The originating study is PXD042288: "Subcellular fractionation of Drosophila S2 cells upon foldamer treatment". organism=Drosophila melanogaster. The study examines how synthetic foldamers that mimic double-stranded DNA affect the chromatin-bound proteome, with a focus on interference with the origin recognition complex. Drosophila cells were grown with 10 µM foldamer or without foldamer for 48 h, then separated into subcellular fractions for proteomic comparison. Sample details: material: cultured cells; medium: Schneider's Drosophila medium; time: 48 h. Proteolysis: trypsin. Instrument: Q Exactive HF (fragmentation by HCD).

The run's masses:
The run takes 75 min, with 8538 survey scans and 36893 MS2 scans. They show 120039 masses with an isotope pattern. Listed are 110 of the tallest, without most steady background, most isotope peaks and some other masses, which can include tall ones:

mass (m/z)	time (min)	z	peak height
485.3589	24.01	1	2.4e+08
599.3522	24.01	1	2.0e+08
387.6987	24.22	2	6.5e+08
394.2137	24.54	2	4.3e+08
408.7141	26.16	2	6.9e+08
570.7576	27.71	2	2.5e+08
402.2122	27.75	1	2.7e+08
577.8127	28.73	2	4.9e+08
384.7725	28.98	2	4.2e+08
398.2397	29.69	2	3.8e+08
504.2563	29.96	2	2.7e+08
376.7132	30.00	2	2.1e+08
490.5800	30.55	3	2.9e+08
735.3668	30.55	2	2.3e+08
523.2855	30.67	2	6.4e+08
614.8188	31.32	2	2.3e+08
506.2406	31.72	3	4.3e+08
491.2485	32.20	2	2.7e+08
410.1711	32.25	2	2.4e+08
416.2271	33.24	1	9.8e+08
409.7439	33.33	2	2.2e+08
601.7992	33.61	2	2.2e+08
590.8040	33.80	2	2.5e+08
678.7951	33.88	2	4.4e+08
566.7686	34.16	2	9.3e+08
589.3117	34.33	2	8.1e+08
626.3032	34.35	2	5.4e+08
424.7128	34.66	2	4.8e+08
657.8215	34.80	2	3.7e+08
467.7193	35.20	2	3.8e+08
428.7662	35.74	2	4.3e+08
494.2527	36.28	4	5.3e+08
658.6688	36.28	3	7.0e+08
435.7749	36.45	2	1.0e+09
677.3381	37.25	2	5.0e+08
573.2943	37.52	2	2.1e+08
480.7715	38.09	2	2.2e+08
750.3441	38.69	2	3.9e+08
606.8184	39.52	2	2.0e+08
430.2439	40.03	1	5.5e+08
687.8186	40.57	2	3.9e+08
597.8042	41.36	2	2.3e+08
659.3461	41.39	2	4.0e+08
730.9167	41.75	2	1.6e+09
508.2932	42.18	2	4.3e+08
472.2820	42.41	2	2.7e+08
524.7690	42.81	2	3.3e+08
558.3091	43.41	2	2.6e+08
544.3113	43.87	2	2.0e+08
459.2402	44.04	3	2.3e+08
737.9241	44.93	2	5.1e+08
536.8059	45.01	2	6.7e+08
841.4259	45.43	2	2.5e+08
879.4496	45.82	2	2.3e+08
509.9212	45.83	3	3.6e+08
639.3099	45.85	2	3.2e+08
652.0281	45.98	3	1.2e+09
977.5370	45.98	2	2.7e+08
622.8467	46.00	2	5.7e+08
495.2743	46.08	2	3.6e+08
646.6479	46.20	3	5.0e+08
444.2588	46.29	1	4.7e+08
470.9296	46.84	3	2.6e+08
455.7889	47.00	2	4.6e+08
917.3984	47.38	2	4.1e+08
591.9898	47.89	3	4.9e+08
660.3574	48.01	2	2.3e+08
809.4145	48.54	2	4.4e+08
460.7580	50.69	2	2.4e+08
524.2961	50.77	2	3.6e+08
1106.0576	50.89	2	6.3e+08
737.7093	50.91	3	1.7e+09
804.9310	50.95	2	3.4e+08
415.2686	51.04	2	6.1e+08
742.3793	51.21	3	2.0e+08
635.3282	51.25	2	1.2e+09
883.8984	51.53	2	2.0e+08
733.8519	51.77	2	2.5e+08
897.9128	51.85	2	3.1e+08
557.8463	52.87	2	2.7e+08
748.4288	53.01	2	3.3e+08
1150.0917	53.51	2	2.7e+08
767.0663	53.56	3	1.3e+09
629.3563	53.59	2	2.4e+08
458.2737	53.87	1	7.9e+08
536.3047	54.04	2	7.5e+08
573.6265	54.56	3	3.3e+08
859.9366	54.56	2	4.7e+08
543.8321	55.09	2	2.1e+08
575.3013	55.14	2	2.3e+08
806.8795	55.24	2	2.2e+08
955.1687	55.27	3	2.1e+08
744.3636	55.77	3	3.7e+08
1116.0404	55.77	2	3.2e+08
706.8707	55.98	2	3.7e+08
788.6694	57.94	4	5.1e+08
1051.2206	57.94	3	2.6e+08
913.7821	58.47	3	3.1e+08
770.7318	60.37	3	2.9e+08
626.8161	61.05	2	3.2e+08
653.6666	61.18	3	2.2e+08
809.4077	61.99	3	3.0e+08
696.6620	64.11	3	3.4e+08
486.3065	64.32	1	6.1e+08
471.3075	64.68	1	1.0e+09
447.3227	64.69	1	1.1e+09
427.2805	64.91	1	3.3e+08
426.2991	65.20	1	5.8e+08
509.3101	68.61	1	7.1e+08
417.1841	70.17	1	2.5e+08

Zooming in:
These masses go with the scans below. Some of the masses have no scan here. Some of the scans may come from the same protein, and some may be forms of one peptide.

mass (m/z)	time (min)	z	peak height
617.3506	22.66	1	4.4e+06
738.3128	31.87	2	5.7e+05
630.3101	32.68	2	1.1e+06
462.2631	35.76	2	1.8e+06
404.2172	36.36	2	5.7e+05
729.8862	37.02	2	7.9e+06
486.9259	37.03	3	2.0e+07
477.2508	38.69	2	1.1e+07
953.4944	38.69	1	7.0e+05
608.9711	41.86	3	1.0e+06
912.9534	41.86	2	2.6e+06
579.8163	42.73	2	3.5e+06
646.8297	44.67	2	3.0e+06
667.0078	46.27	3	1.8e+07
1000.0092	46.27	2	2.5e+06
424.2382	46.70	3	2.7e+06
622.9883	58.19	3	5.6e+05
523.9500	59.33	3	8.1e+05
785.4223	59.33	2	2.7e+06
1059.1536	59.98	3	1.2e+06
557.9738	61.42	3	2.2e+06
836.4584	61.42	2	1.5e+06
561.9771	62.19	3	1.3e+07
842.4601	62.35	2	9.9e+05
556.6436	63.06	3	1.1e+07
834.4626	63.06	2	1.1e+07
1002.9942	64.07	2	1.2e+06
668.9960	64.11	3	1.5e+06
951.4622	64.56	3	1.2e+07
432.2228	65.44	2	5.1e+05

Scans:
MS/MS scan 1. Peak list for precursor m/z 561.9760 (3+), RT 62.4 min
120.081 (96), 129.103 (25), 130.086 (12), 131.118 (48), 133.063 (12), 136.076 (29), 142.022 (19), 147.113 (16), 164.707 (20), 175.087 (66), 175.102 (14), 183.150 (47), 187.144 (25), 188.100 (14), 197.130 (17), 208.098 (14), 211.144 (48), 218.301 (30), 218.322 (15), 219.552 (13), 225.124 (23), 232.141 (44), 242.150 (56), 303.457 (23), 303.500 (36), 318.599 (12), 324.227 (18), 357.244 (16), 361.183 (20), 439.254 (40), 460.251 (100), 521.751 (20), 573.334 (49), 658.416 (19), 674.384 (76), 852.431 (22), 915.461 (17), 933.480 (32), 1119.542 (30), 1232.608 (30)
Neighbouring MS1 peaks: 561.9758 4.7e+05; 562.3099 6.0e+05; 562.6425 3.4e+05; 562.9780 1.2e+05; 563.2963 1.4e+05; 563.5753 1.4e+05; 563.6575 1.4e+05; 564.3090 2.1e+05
Assignment: LQPLLDAGW(+15.99)TLVEGR
Match probability: 0.75
Assigned peaks: y(4) 460.251; y(6) 674.384; b(2) 242.150; y(5) 573.334; y(2) 232.141; internal PLLD 439.254; y(8) 933.480; y(10) 1119.542; b(2)-NH3 225.124; y(3) 361.183; internal PLL 324.227; y(8)-H2O 915.461

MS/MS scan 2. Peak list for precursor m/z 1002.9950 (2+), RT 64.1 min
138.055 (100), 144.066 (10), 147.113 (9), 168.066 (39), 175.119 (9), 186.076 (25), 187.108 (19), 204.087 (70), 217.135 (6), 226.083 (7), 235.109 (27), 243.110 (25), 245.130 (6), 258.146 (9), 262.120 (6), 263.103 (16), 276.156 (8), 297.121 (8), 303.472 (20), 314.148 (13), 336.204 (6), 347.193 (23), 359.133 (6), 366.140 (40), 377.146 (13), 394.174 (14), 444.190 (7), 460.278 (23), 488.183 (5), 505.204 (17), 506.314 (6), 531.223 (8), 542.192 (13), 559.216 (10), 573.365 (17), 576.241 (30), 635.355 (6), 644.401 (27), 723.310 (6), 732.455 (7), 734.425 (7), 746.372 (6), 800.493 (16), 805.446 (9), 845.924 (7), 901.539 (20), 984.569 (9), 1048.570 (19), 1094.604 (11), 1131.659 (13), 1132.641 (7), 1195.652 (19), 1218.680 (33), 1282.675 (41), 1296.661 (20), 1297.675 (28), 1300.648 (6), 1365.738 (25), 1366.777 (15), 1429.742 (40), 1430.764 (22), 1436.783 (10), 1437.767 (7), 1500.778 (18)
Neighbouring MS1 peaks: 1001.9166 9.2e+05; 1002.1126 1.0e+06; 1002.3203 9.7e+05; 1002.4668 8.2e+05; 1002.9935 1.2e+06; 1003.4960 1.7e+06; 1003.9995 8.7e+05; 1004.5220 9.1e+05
Assignment: DFNQAFSFM(+15.99)TGVALLAEK
Match probability: 0.99
Assigned peaks: y(12) 1282.675; y(13) 1429.742; y(12)-CH4SO 1218.680; b(5) 576.241; y(6) 644.401; a(2) 235.109; y(13)-CH4SO 1365.738; y(4) 460.278; y(3) 347.193; y(9) 901.539; y(11) 1195.652; y(10) 1048.570; y(14) 1500.778; b(4) 505.204; y(5) 573.365; b(2) 263.103; y(8) 800.493; b(3) 377.146; internal NQA 314.148; b(5)-NH3 559.216; y(14)-CH4SO 1436.783; y(10)-CH4SO 984.569; y(1) 147.113; y(2)-H2O 258.146; y(2) 276.156; b(6) 723.310; b(3)-H2O 359.133; b(4)-NH3 488.183

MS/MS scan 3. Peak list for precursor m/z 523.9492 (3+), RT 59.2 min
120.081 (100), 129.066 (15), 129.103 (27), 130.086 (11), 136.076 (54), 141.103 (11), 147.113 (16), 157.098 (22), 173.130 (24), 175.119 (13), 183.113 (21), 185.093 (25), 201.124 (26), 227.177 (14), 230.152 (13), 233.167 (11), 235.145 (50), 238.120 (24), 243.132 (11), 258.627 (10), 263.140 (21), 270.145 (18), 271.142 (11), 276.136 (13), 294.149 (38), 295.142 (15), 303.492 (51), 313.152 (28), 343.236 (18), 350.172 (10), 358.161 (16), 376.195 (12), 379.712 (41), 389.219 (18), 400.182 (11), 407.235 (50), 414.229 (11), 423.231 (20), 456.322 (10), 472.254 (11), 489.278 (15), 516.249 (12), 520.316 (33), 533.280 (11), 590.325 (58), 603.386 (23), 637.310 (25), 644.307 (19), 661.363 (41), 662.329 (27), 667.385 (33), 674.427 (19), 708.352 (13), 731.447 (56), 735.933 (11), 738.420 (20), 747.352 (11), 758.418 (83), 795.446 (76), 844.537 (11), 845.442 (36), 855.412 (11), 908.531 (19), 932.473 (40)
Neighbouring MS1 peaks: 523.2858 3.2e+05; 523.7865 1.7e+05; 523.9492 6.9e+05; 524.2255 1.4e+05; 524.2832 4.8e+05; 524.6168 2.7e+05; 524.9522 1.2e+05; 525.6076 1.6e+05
Assignment: VYSPSQIGAFILM(+15.99)K
Match probability: 0.99
Assigned peaks: imm(F) 120.081; y(7) 795.446; y(7)-CH4SO 731.447; imm(Y) 136.076; a(2) 235.145; y(3) 407.235; y(2) 294.149; y(4) 520.316; y(5) 667.385; internal PSQ 313.152; y(1)-H2O 129.103; y(5)-CH4SO 603.386; b(2) 263.140; y(6) 738.420; b(6)-H2O 644.307; y(6)-CH4SO 674.427; y(8) 908.531; y(3)-CH4SO 343.236; internal IGAF 389.219; y(1) 147.113; internal PSQ-H2O 295.142; y(2)-H2O 276.136; y(2)-CH4SO 230.152; b(5)-H2O 516.249; internal SPSQ 400.182; y(1)-NH3 130.086; b(3) 350.172; y(4)-CH4SO 456.322
Probably co-isolated: LSSPATLNSR, charge 2, m/z 523.29; its peaks: y(1) 175.119; b(2) 201.124; y(3) 376.195; y(4) 489.278; y(5) 590.325; y(6) 661.363; y(7) 758.418

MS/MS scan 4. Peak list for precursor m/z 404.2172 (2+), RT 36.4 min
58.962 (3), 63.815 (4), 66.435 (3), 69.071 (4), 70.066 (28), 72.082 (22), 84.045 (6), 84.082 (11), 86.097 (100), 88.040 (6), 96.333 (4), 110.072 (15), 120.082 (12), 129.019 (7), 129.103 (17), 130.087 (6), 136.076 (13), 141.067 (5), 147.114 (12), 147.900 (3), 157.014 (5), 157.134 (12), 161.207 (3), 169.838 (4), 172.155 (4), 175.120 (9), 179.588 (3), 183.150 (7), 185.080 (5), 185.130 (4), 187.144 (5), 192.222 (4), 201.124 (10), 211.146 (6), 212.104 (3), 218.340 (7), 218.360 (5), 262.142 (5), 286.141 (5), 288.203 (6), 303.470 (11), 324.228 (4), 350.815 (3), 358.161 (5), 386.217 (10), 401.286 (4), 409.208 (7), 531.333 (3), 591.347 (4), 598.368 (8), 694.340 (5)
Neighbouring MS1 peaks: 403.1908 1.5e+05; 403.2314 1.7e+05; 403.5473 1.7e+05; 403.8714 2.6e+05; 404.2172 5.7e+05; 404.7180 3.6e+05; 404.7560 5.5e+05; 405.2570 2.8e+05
Assignment: IADVFDK
Match probability: 0.80
Assigned peaks: imm(L/I) 86.097; imm(V) 72.082; y(1)-H2O 129.103; imm(F) 120.082; a(2) 157.134; y(1) 147.114; imm(K-NH3) 84.082; y(3) 409.208; y(1)-NH3 130.087; imm(D) 88.040; internal ADV 286.141; y(2) 262.142; y(6) 694.340; b(2) 185.130

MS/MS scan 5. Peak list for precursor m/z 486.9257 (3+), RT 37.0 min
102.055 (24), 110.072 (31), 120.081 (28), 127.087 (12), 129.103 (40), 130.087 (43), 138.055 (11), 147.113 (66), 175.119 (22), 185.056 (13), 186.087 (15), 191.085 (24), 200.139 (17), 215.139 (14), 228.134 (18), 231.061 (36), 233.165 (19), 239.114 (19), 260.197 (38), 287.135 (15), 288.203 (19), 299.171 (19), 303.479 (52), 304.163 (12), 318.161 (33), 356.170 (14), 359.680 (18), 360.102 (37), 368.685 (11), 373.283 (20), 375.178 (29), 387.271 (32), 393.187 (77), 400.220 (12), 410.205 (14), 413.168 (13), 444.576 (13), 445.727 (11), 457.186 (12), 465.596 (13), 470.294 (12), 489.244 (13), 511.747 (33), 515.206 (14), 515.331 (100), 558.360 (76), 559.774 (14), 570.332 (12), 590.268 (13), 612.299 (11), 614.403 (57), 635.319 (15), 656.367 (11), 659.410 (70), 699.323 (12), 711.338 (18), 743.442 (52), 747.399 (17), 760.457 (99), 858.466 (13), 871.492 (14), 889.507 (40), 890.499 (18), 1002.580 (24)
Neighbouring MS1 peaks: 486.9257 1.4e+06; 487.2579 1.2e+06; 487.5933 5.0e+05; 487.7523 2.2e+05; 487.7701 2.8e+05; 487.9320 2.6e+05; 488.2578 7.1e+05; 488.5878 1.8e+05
Assignment: M(+15.99)ATHLETTANLLK
Match probability: 0.99
Assigned peaks: y(7) 760.457; b(4)-CH4SO 393.187; y(5) 558.360; y(6) 659.410; y(1) 147.113; y(7)-NH3 743.442; y(1)-NH3 130.087; y(1)-H2O 129.103; y(8) 889.507; y(2) 260.197; imm(H) 110.072; imm(E) 102.055; y(9) 1002.580; a(2) 191.085; y(3) 373.283; internal ANL 299.171; internal TAN 287.135; b(6)-CH4SO 635.319; y(8)-H2O 871.492; precursor-CH4SO^3 465.596; internal TANL 400.220; y(10)^2 570.332; b(4) 457.186; b(6) 699.323; y(4)-NH3 470.294; y(12)^2 656.367

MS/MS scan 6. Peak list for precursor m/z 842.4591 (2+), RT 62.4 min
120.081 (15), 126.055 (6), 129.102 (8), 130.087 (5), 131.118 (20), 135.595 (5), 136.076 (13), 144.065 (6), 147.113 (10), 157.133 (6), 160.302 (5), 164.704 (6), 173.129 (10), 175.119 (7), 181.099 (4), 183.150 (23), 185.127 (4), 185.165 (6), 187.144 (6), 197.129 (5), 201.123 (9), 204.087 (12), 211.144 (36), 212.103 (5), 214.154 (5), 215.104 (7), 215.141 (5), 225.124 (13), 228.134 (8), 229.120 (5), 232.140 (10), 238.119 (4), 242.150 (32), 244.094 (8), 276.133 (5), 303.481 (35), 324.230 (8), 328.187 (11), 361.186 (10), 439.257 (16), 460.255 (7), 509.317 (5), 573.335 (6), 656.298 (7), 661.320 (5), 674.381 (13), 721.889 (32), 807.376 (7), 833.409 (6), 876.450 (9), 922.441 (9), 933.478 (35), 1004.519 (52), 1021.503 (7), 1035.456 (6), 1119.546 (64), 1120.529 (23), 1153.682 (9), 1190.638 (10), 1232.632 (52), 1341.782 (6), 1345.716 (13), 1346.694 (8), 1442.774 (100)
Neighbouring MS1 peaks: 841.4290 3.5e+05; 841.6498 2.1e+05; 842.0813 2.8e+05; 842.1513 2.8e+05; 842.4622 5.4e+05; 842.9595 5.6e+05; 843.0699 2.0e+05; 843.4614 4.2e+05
Assignment: LQPLLDAGW(+15.99)TLVEGR
Match probability: 0.90
Assigned peaks: y(13) 1442.774; y(10) 1119.546; y(11) 1232.632; y(9) 1004.519; internal PL 211.144; y(8) 933.478; b(2) 242.150; y(13)^2 721.889; internal PL-CO 183.150; internal PLLD 439.257; y(6) 674.381; y(12) 1345.716; b(2)-NH3 225.124; y(3) 361.186; y(2) 232.140; internal LD-CO 201.123; y(7) 876.450; internal DAG 244.094; internal PLL 324.230; y(4) 460.255; y(1) 175.119; y(5) 573.335; internal TL-CO 187.144; a(2) 214.154; internal LD 229.120; internal TL 215.141; internal TL-H2O 197.129

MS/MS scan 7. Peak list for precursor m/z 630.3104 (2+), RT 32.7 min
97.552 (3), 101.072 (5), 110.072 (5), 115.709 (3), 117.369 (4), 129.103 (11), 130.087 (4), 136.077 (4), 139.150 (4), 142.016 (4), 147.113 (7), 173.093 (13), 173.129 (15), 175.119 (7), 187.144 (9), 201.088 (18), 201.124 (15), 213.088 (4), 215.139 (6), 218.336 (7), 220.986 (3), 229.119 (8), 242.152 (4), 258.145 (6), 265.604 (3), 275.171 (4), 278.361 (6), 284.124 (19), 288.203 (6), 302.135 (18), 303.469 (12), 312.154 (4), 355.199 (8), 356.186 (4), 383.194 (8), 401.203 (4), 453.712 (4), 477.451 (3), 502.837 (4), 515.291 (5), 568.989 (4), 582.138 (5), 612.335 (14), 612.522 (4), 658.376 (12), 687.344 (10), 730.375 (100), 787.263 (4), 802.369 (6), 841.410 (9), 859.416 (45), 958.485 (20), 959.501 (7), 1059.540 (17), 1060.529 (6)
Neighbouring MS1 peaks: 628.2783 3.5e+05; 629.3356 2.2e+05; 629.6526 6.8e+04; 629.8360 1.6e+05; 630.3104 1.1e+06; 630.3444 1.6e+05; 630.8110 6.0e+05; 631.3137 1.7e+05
Assignment: AETVEPSEEIR
Match probability: 0.99
Assigned peaks: y(6) 730.375; y(7) 859.416; y(8) 958.485; b(3)-H2O 284.124; b(2) 201.088; b(3) 302.135; y(9) 1059.540; internal TV-CO 173.129; internal TV 201.124; a(2) 173.093; y(7)-H2O 841.410; internal VE 229.119; b(4)-H2O 383.194; y(1) 175.119; y(2) 288.203; b(4) 401.203

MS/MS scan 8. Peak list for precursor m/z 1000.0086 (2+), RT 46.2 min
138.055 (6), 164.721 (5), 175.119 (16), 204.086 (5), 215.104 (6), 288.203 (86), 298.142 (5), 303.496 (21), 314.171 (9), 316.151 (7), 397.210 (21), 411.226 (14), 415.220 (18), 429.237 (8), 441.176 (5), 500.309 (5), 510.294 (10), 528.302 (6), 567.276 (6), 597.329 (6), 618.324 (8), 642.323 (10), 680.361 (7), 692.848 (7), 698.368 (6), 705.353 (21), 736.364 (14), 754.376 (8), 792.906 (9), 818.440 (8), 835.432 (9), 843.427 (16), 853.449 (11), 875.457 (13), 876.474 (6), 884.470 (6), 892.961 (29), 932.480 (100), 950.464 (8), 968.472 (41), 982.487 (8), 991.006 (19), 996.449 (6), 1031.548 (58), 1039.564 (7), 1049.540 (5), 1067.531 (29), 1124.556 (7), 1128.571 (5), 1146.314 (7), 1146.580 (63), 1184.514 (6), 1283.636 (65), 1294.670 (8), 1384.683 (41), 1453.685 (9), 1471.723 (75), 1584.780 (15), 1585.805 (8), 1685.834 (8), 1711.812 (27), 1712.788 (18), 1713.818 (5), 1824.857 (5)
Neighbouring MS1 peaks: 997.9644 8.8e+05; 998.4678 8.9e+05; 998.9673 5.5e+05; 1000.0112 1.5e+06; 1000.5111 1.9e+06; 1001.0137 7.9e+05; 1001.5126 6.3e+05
Assignment: VDVTLSTHDVGGLSSQDIR
Match probability: 0.99
Assigned peaks: y(9) 932.480; y(2) 288.203; y(14) 1471.723; y(12) 1283.636; y(11) 1146.580; y(10) 1031.548; b(9) 968.472; y(13) 1384.683; b(10) 1067.531; y(17)^2 892.961; b(17) 1711.812; b(4)-H2O 397.210; y(6) 705.353; precursor-H2O^2 991.006; b(4) 415.220; y(16)^2 843.427; y(1) 175.119; y(15) 1584.780; y(14)^2 736.364; y(8) 875.457; b(8) 853.449; y(12)^2 642.323; b(5)-H2O 510.294; y(14)-H2O 1453.685; b(3) 314.171; b(8)-H2O 835.432; y(15)^2 792.906; y(7) 818.440; internal DVTL 429.237; y(16) 1685.834; b(13) 1294.670; y(18)^2 950.464; y(5) 618.324; internal DVT 316.151; b(11) 1124.556; y(13)^2 692.848; b(6)-H2O 597.329; b(5) 528.302; b(2) 215.104; b(7)-H2O 698.368; internal DVT-H2O 298.142; a(5) 500.309; b(10)-H2O 1049.540; internal STHD 441.176; y(11)-H2O 1128.571

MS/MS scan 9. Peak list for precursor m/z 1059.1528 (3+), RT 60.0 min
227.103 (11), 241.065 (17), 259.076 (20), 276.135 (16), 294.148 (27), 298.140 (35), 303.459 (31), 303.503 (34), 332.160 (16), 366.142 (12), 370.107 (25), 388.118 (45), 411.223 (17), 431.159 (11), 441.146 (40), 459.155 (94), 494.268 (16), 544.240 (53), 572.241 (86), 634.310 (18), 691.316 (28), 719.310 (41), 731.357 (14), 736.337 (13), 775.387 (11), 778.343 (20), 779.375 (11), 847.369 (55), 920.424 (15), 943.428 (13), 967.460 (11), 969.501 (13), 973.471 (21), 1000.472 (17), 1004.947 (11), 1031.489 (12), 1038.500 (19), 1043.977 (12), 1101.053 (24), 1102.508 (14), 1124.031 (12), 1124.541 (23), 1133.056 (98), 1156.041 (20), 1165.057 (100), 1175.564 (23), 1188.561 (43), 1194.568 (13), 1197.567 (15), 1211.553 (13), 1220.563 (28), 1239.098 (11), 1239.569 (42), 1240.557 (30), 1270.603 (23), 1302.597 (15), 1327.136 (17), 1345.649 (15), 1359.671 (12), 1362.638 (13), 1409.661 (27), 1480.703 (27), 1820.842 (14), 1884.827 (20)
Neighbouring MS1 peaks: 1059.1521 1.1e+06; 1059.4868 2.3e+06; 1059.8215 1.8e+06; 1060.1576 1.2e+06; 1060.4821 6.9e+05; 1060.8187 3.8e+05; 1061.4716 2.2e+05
Assignment: unidentified

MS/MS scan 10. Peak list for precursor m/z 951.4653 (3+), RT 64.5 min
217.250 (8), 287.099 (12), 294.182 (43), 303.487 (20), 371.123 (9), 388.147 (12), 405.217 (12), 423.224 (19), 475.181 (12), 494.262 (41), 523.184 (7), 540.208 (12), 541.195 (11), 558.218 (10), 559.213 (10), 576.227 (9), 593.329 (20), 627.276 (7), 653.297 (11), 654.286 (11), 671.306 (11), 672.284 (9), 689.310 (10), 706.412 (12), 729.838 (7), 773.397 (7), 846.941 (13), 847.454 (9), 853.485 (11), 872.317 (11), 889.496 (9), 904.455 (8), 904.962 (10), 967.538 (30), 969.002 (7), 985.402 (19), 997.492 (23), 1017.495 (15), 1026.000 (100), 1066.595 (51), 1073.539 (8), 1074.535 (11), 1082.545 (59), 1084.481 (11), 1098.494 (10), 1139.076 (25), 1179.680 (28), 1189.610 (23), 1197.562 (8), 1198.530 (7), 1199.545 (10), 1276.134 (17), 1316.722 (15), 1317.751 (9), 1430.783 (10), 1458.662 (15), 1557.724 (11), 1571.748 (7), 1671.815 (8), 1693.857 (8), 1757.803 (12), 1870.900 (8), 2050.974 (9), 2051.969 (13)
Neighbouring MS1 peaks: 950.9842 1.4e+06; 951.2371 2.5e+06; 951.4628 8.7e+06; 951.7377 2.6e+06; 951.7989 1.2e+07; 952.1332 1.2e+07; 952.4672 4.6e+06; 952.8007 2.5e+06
Assignment: STNGDTLLGGEDFDNHIVNFLVAEFK
Match probability: 0.99
Assigned peaks: y(18)^2 1026.000; y(19)^2 1082.545; y(9) 1066.595; y(2) 294.182; y(4) 494.262; y(8) 967.538; y(10) 1179.680; y(20)^2 1139.076; y(21)^2 1189.610; y(17)^2 997.492; y(5) 593.329; y(3) 423.224; y(11) 1316.722; y(18)-NH3^2 1017.495; y(18) isotope 2051.969; y(14)^2 846.941; b(5) 475.181; y(3)-H2O 405.217; internal NGD 287.099; y(6) 706.412; internal TNGD 388.147; b(7)-H2O 671.306; y(7) 853.485; y(12) 1430.783; y(15)^2 isotope 904.962; b(6)-H2O 558.218; b(7) 689.310; b(6) 576.227; b(7)-NH3 672.284; y(18) 2050.974; y(19)-H2O^2 1073.539; y(15)^2 904.455; y(13)^2 773.397

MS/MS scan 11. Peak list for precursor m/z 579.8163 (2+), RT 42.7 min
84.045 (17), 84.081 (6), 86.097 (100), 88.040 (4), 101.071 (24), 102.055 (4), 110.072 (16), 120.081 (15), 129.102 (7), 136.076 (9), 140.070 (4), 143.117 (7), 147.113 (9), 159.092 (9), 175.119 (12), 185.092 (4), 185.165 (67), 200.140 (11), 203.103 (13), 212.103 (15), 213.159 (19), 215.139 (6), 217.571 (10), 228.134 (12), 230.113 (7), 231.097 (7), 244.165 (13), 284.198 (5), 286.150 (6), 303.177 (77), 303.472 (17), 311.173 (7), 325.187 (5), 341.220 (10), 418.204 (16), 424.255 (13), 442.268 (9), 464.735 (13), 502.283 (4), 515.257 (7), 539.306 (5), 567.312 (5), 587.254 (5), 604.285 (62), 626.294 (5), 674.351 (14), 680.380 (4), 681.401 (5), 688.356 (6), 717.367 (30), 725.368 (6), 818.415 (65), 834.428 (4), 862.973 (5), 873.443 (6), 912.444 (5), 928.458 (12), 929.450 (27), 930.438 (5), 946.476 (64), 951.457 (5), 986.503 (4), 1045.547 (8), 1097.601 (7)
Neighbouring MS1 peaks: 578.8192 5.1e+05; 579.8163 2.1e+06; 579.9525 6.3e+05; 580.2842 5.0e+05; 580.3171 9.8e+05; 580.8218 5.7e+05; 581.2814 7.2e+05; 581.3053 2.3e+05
Assignment: IVQTIWDQR
Match probability: 0.99
Assigned peaks: imm(L/I) 86.097; y(2) 303.177; a(2) 185.165; y(6) 818.415; y(7) 946.476; y(4) 604.285; y(5) 717.367; y(7)-NH3 929.450; imm(Q) 101.071; b(2) 213.159; imm(Q-NH3) 84.045; y(3) 418.204; internal QT-H2O 212.103; y(7)-H2O^2 464.735; b(4)-H2O 424.255; y(1) 175.119; y(7)-H2O 928.458; internal VQ 228.134; internal VQ-CO 200.140; b(3) 341.220; b(4) 442.268; imm(W) 159.092; y(8) 1045.547; internal QT 230.113; internal TI 215.139; y(2)-NH3 286.150; y(4)-NH3 587.254; imm(D) 88.040

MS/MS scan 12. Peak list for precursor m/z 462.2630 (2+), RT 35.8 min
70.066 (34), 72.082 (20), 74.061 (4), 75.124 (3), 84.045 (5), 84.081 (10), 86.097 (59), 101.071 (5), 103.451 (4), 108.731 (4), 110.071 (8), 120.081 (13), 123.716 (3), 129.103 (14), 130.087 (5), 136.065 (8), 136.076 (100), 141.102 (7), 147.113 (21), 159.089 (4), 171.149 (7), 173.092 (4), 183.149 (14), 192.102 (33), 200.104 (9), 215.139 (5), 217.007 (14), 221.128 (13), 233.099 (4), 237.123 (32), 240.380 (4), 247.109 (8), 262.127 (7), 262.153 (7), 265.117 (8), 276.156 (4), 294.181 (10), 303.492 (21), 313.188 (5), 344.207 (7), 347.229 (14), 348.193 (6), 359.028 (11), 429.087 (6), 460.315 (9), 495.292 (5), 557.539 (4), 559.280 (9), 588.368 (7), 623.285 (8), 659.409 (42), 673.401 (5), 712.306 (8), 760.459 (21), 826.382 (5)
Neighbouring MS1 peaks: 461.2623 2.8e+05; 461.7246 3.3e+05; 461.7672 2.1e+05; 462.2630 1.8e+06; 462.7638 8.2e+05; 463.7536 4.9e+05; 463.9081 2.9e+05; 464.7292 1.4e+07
Assignment: YTAQISLK
Match probability: 0.99
Assigned peaks: imm(Y) 136.076; imm(L/I) 86.097; y(6) 659.409; a(2) 237.123; y(7) 760.459; y(1) 147.113; y(3) 347.229; y(1)-H2O 129.103; imm(K-NH3) 84.081; internal AQ 200.104; y(4) 460.315; b(5)-H2O 559.280; b(2)-H2O 247.109; b(2) 265.117; y(5) 588.368; imm(Q) 101.071; imm(Q-NH3) 84.045; internal AQI 313.188; y(1)-NH3 130.087; internal TA 173.092; imm(T) 74.061

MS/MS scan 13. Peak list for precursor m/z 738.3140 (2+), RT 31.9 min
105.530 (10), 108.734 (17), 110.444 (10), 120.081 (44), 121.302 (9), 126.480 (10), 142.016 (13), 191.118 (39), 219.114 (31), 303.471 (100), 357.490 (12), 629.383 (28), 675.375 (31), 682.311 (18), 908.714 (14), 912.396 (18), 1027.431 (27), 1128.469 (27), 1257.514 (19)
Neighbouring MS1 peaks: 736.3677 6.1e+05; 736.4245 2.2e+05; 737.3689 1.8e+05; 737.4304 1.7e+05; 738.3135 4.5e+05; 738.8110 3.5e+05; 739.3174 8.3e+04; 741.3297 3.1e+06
Assignment: FAETDTEENYEK
Match probability: 0.90
Assigned peaks: imm(F) 120.081; a(2) 191.118; b(2) 219.114; y(9) 1128.469; y(8) 1027.431; y(10) 1257.514; y(7) 912.396; y(5) 682.311

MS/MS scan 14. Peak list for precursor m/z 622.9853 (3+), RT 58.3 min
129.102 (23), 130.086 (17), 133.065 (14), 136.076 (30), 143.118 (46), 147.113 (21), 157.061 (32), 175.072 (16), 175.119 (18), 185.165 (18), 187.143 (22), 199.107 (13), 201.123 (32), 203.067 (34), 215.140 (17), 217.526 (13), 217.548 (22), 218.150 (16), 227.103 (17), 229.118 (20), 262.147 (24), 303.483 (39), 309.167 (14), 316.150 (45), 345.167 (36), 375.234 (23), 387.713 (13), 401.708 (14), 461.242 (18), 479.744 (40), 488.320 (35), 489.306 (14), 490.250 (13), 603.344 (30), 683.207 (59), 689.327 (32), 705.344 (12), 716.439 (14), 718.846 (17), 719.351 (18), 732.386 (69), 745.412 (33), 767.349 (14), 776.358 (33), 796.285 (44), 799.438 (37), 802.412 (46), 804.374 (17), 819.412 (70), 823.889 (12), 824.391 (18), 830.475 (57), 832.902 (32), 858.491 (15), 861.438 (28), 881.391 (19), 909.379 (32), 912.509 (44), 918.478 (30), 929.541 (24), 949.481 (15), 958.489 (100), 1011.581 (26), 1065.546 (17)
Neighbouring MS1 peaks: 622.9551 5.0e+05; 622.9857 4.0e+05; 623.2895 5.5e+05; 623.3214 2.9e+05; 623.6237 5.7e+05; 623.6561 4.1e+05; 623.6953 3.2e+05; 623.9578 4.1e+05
Assignment: PPIEHDLFVSLEEVDK
Match probability: 0.90
Assigned peaks: y(7) 819.412; y(6) 732.386; b(7) 802.412; b(6)^2 345.167; b(6) 689.327; y(8) 918.478; y(1)-H2O 129.102; y(1) 147.113; y(1)-NH3 130.086; y(9) 1065.546; b(8) 949.481; b(7)^2 401.708; y(4) 490.250

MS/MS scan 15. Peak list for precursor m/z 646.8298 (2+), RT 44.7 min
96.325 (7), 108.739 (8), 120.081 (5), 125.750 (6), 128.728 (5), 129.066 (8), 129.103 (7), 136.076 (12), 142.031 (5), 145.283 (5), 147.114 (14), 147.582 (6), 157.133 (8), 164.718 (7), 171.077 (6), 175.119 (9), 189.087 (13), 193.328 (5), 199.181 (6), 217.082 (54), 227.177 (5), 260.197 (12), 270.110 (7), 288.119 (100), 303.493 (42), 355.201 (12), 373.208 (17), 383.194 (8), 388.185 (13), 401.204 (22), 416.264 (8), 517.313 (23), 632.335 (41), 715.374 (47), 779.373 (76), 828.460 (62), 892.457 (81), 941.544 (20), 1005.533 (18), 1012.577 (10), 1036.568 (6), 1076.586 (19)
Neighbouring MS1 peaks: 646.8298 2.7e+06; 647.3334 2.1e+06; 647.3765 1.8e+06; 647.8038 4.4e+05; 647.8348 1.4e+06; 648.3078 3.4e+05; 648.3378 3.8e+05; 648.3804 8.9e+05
Assignment: TDALLM(+15.99)DTLQR
Match probability: 0.99
Assigned peaks: b(3) 288.119; y(7) 892.457; y(6) 779.373; y(7)-CH4SO 828.460; b(2) 217.082; y(6)-CH4SO 715.374; y(5) 632.335; y(4) 517.313; b(4) 401.204; y(8)-CH4SO 941.544; y(9) 1076.586; y(8) 1005.533; a(4) 373.208; a(2) 189.087; y(9)-CH4SO 1012.577; y(1) 175.119; b(4)-H2O 383.194; y(3) 416.264; b(3)-H2O 270.110; internal LL-CO 199.181; internal LL 227.177

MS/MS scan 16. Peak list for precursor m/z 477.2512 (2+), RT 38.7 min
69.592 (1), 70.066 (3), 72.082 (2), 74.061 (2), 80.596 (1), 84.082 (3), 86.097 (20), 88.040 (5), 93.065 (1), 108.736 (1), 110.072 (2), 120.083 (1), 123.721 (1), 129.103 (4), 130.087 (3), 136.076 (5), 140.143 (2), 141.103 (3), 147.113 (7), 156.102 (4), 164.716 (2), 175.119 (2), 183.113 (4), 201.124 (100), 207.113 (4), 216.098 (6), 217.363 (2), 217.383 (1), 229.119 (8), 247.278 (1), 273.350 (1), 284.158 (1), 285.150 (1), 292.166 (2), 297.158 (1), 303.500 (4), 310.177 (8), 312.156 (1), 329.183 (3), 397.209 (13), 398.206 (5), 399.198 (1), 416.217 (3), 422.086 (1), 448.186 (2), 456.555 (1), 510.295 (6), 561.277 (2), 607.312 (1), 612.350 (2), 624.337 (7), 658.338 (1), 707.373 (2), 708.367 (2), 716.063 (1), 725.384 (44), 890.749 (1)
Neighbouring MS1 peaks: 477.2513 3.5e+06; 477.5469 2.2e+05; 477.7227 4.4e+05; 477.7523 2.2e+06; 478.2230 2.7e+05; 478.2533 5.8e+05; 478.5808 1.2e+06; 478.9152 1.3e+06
Assignment: DITNLSYK
Match probability: 0.99
Assigned peaks: a(2) 201.124; y(6) 725.384; imm(L/I) 86.097; y(3) 397.209; b(2) 229.119; y(2) 310.177; y(5) 624.337; y(1) 147.113; y(4) 510.295; internal TN 216.098; a(1) 88.040; imm(Y) 136.076; y(1)-H2O 129.103; internal TNLS 416.217; y(1)-NH3 130.087; internal ITN 329.183; imm(K-NH3) 84.082; imm(T) 74.061; y(6)-H2O 707.373; y(2)-H2O 292.166; y(5)-NH3 607.312; b(3)-H2O 312.156

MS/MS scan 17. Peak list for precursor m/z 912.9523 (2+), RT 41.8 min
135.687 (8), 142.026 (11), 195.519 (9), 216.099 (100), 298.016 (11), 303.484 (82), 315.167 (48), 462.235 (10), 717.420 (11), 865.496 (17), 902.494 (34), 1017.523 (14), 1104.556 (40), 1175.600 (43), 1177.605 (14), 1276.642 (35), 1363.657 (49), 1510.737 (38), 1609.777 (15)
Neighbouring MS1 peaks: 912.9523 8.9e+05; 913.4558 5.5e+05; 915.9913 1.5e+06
Assignment: SQVFSTASDGQTQVEIK
Match probability: 0.99
Assigned peaks: b(2) 216.099; y(13) 1363.657; b(3) 315.167; y(11) 1175.600; y(10) 1104.556; y(14) 1510.737; y(12) 1276.642; y(8) 902.494; y(9) 1017.523; y(6) 717.420; b(4) 462.235

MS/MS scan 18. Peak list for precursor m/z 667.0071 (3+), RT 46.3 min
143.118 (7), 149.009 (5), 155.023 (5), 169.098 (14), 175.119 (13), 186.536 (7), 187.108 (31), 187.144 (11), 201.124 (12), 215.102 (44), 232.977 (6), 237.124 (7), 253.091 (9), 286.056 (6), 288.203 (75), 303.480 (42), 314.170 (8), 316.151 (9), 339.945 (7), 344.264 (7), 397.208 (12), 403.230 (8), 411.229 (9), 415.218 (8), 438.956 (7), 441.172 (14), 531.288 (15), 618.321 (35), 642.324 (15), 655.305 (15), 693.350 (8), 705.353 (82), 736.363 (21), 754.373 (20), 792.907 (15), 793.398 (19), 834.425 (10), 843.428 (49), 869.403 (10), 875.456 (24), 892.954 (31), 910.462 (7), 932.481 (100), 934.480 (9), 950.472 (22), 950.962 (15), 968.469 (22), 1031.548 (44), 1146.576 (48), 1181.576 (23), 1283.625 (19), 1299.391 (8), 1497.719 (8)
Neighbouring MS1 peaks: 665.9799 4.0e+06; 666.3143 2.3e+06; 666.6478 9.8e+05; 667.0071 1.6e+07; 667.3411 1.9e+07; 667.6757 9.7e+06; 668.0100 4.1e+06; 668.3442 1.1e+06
Same neutral mass as scan 8, in a different charge state and at about the same time. Shared peaks include scan 8's y(11), y(12), y(12)^2, y(14)^2, y(15)^2, y(16)^2, y(17)^2 and y(18)^2.
Assignment: VDVTLSTHDVGGLSSQDIR
Match probability: 0.99
Assigned peaks: y(9) 932.481; y(6) 705.353; y(2) 288.203; y(16)^2 843.428; y(11) 1146.576; b(2) 215.102; y(10) 1031.548; y(5) 618.321; a(2) 187.108; y(17)^2 892.954; y(8) 875.456; b(12) 1181.576; y(18)^2 950.472; b(9) 968.469; y(14)^2 736.363; y(12) 1283.625; y(15)^2 792.907; y(12)^2 642.324; y(4) 531.288; internal STHD 441.172; y(1) 175.119; internal VT 201.124; b(4)-H2O 397.208; y(16)-H2O^2 834.425; internal HD 253.091; internal DVT 316.151; b(4) 415.218; y(3) 403.230; b(3) 314.170

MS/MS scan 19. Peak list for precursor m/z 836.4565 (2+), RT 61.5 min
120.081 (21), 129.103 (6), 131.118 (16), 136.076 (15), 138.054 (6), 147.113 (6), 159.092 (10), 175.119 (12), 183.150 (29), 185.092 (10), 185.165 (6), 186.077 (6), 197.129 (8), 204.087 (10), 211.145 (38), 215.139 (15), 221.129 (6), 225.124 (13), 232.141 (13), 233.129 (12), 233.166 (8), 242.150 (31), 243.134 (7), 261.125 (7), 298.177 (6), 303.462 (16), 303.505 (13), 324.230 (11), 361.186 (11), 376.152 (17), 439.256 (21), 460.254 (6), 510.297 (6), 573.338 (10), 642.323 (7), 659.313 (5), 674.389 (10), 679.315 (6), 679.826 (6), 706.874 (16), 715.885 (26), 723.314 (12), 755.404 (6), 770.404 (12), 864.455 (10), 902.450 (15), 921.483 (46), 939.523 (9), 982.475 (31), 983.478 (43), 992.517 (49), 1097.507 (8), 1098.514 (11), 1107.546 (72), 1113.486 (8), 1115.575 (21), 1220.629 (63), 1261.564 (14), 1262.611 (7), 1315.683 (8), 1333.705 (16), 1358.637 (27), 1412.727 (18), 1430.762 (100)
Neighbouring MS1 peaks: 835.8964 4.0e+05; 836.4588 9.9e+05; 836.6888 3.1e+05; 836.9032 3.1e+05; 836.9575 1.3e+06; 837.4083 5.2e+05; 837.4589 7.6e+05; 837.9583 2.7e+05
Compared with scan 6, the neutral mass is about 12.01 Da lighter. Shared peaks include that scan's b(2), y(1), y(2), y(3), y(4), y(5) and y(6). Shifted by that mass: that scan's y(7) to 864.455, y(8) to 921.483, y(9) to 992.517, y(10) to 1107.546, y(11) to 1220.629.
Assignment: LQPLLDAGW(+3.99)TLVEGR
Match probability: 0.90
Assigned peaks: y(13) 1430.762; y(10) 1107.546; y(11) 1220.629; y(9) 992.517; y(8) 921.483; internal PL 211.145; b(2) 242.150; internal PL-CO 183.150; y(13)^2 715.885; internal PLLD 439.256; y(13)-H2O^2 706.874; y(12) 1333.705; internal TL 215.139; y(2) 232.141; b(2)-NH3 225.124; y(1) 175.119; y(3) 361.186; internal PLL 324.230; y(5) 573.338; y(7) 864.455; y(6) 674.389; imm(W) 159.092; internal TL-H2O 197.129; y(12)-H2O 1315.683; y(4) 460.254

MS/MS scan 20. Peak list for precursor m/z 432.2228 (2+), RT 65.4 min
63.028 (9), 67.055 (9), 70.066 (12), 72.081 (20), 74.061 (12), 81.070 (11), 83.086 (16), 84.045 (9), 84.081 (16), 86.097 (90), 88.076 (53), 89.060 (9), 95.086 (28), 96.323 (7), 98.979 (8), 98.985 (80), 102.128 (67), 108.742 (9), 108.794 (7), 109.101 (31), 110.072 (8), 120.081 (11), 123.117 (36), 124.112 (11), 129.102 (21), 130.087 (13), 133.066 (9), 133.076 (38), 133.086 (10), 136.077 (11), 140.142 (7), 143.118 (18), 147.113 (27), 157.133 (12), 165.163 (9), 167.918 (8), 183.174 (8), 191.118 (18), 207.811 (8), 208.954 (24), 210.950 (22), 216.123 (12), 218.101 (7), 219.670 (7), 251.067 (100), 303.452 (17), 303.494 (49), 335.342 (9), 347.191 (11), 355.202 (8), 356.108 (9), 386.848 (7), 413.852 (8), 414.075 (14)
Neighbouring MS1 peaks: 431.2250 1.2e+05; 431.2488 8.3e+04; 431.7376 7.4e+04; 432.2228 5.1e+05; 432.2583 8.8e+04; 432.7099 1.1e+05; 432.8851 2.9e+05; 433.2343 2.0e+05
Assignment: unassigned

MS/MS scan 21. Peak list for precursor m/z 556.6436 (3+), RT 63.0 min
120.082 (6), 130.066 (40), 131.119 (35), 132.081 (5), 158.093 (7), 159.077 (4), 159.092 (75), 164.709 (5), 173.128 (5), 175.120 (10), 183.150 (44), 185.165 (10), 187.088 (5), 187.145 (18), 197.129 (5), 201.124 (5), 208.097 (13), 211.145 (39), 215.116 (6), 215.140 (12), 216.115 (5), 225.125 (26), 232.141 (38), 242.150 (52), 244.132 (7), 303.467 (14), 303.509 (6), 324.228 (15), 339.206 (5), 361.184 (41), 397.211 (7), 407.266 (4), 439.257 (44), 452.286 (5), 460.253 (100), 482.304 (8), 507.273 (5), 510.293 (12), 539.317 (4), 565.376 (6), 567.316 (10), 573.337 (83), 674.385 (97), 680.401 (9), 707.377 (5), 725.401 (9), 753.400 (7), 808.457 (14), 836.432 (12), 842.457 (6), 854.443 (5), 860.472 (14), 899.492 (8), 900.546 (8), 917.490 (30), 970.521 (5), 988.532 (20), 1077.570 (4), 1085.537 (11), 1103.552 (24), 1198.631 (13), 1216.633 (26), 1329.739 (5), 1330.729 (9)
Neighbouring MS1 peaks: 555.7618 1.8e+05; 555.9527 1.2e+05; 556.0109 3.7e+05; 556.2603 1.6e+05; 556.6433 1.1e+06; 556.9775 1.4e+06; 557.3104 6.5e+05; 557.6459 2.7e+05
Compared with scan 19, this peptide measures about 3.99 Da lighter. Recurring here: that scan's b(2), y(1), y(2), y(3), y(4), y(5) and y(6). Shifted by that mass: scan 19's y(7) to 860.472, y(8) to 917.490, y(9) to 988.532, y(10) to 1103.552, y(11) to 1216.633.
Assignment: LQPLLDAGWTLVEGR
Match probability: 0.99
Assigned peaks: y(4) 460.253; y(6) 674.385; y(5) 573.337; imm(W) 159.092; b(2) 242.150; internal PLLD 439.257; internal PL-CO 183.150; y(3) 361.184; internal PL 211.145; y(2) 232.141; y(8) 917.490; y(11) 1216.633; b(2)-NH3 225.125; y(10) 1103.552; y(9) 988.532; internal TL-CO 187.145; internal PLL 324.228; y(7) 860.472; b(8) 808.457; y(11)-H2O 1198.631; internal TL 215.140; internal PLLDA 510.293; y(10)-H2O 1085.537; y(1) 175.120; internal PLLDAG 567.316; b(6) 680.401; y(1)-NH3 158.093; y(7)-H2O 842.457; b(5) 565.376; y(2)-NH3 215.116; y(9)-H2O 970.521; b(3) 339.206; b(4) 452.286; y(12) 1329.739; internal TL-H2O 197.129; b(10)-H2O 1077.570

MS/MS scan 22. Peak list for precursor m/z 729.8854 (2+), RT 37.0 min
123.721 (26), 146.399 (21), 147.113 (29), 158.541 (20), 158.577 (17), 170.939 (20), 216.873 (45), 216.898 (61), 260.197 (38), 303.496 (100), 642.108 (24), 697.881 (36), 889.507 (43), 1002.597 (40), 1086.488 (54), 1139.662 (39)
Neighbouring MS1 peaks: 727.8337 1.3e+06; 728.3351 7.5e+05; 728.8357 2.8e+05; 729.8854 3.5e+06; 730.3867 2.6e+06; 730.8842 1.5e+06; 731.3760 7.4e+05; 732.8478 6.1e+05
The same neutral mass as scan 5, in a different charge state and at about the same time. The peaks in common include scan 5's y(1), y(2), y(8) and y(9).
Assignment: M(+15.99)ATHLETTANLLK
Match probability: 0.99
Assigned peaks: b(10) 1086.488; y(8) 889.507; y(9) 1002.597; y(10) 1139.662; y(2) 260.197; y(1) 147.113

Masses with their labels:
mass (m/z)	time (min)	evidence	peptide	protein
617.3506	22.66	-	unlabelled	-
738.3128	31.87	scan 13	FAETDTEENYEK	Dnaaf5
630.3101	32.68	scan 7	AETVEPSEEIR	Dnaaf5
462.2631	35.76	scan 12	YTAQISLK	DnaJ-1
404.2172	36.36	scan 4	IADVFDK (uncertain)	Dnaaf5, if the peptide is right
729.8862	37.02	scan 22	M(+15.99)ATHLETTANLLK	Pcd
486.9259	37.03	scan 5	M(+15.99)ATHLETTANLLK	Pcd
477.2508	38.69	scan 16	DITNLSYK	Hsc70-5
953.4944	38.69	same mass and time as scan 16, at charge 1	DITNLSYK	Hsc70-5
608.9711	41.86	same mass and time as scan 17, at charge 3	SQVFSTASDGQTQVEIK	Hsc70-5
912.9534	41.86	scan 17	SQVFSTASDGQTQVEIK	Hsc70-5
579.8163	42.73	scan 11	IVQTIWDQR	Tsp42Ed
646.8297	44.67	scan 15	TDALLM(+15.99)DTLQR	Tsp42Ed
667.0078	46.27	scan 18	VDVTLSTHDVGGLSSQDIR	Pcd
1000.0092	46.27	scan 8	VDVTLSTHDVGGLSSQDIR	Pcd
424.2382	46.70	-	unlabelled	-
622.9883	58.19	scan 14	PPIEHDLFVSLEEVDK	DnaJ-1
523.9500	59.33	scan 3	VYSPSQIGAFILM(+15.99)K	Hsc70-5
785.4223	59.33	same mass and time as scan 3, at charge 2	VYSPSQIGAFILM(+15.99)K	Hsc70-5
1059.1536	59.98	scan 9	unlabelled	-
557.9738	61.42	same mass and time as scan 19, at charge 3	LQPLLDAGW(+3.99)TLVEGR	Pcd
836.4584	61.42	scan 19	LQPLLDAGW(+3.99)TLVEGR	Pcd
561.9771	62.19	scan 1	LQPLLDAGW(+15.99)TLVEGR (uncertain)	Pcd, if the peptide is right
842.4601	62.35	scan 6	LQPLLDAGW(+15.99)TLVEGR	Pcd
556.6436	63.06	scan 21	LQPLLDAGWTLVEGR	Pcd
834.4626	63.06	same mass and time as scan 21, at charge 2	LQPLLDAGWTLVEGR	Pcd
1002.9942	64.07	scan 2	DFNQAFSFM(+15.99)TGVALLAEK	Pcd
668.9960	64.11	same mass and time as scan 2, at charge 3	DFNQAFSFM(+15.99)TGVALLAEK	Pcd
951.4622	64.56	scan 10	STNGDTLLGGEDFDNHIVNFLVAEFK	Hsc70-5
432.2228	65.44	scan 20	unlabelled	-

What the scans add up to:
- Scans 2, 5, 6, 8, 18, 19, 21 and 22: 4 peptides of Pterin-4-alpha-carbinolamine dehydratase (Pcd, O76454). These scans cover residues 105-119, 130-147 and 161-192 of its 192 residues. Scan 1 may belong here too.
- Scans 3, 10, 16 and 17: 4 peptides of Heat shock 70 kDa protein cognate 5 (Hsc70-5, P29845). These scans cover residues 135-142, 160-173, 266-291 and 469-485 of its 686 residues.
- Scans 7 and 13: 2 peptides of Dynein axonemal assembly factor 5 (Dnaaf5, Q8INF7). These scans cover residues 103-113 and 750-761 of its 845 residues. Scan 4 may belong here too.
- Scans 11 and 15: 2 peptides of Tetraspanin (Tsp42Ed, Q7JWV7). These scans cover residues 117-125 and 127-137 of its 227 residues.
- Scans 12 and 14: 2 peptides of DnaJ protein homolog 1 (DnaJ-1, Q24133). These scans cover residues 157-172 and 249-256 of its 334 residues.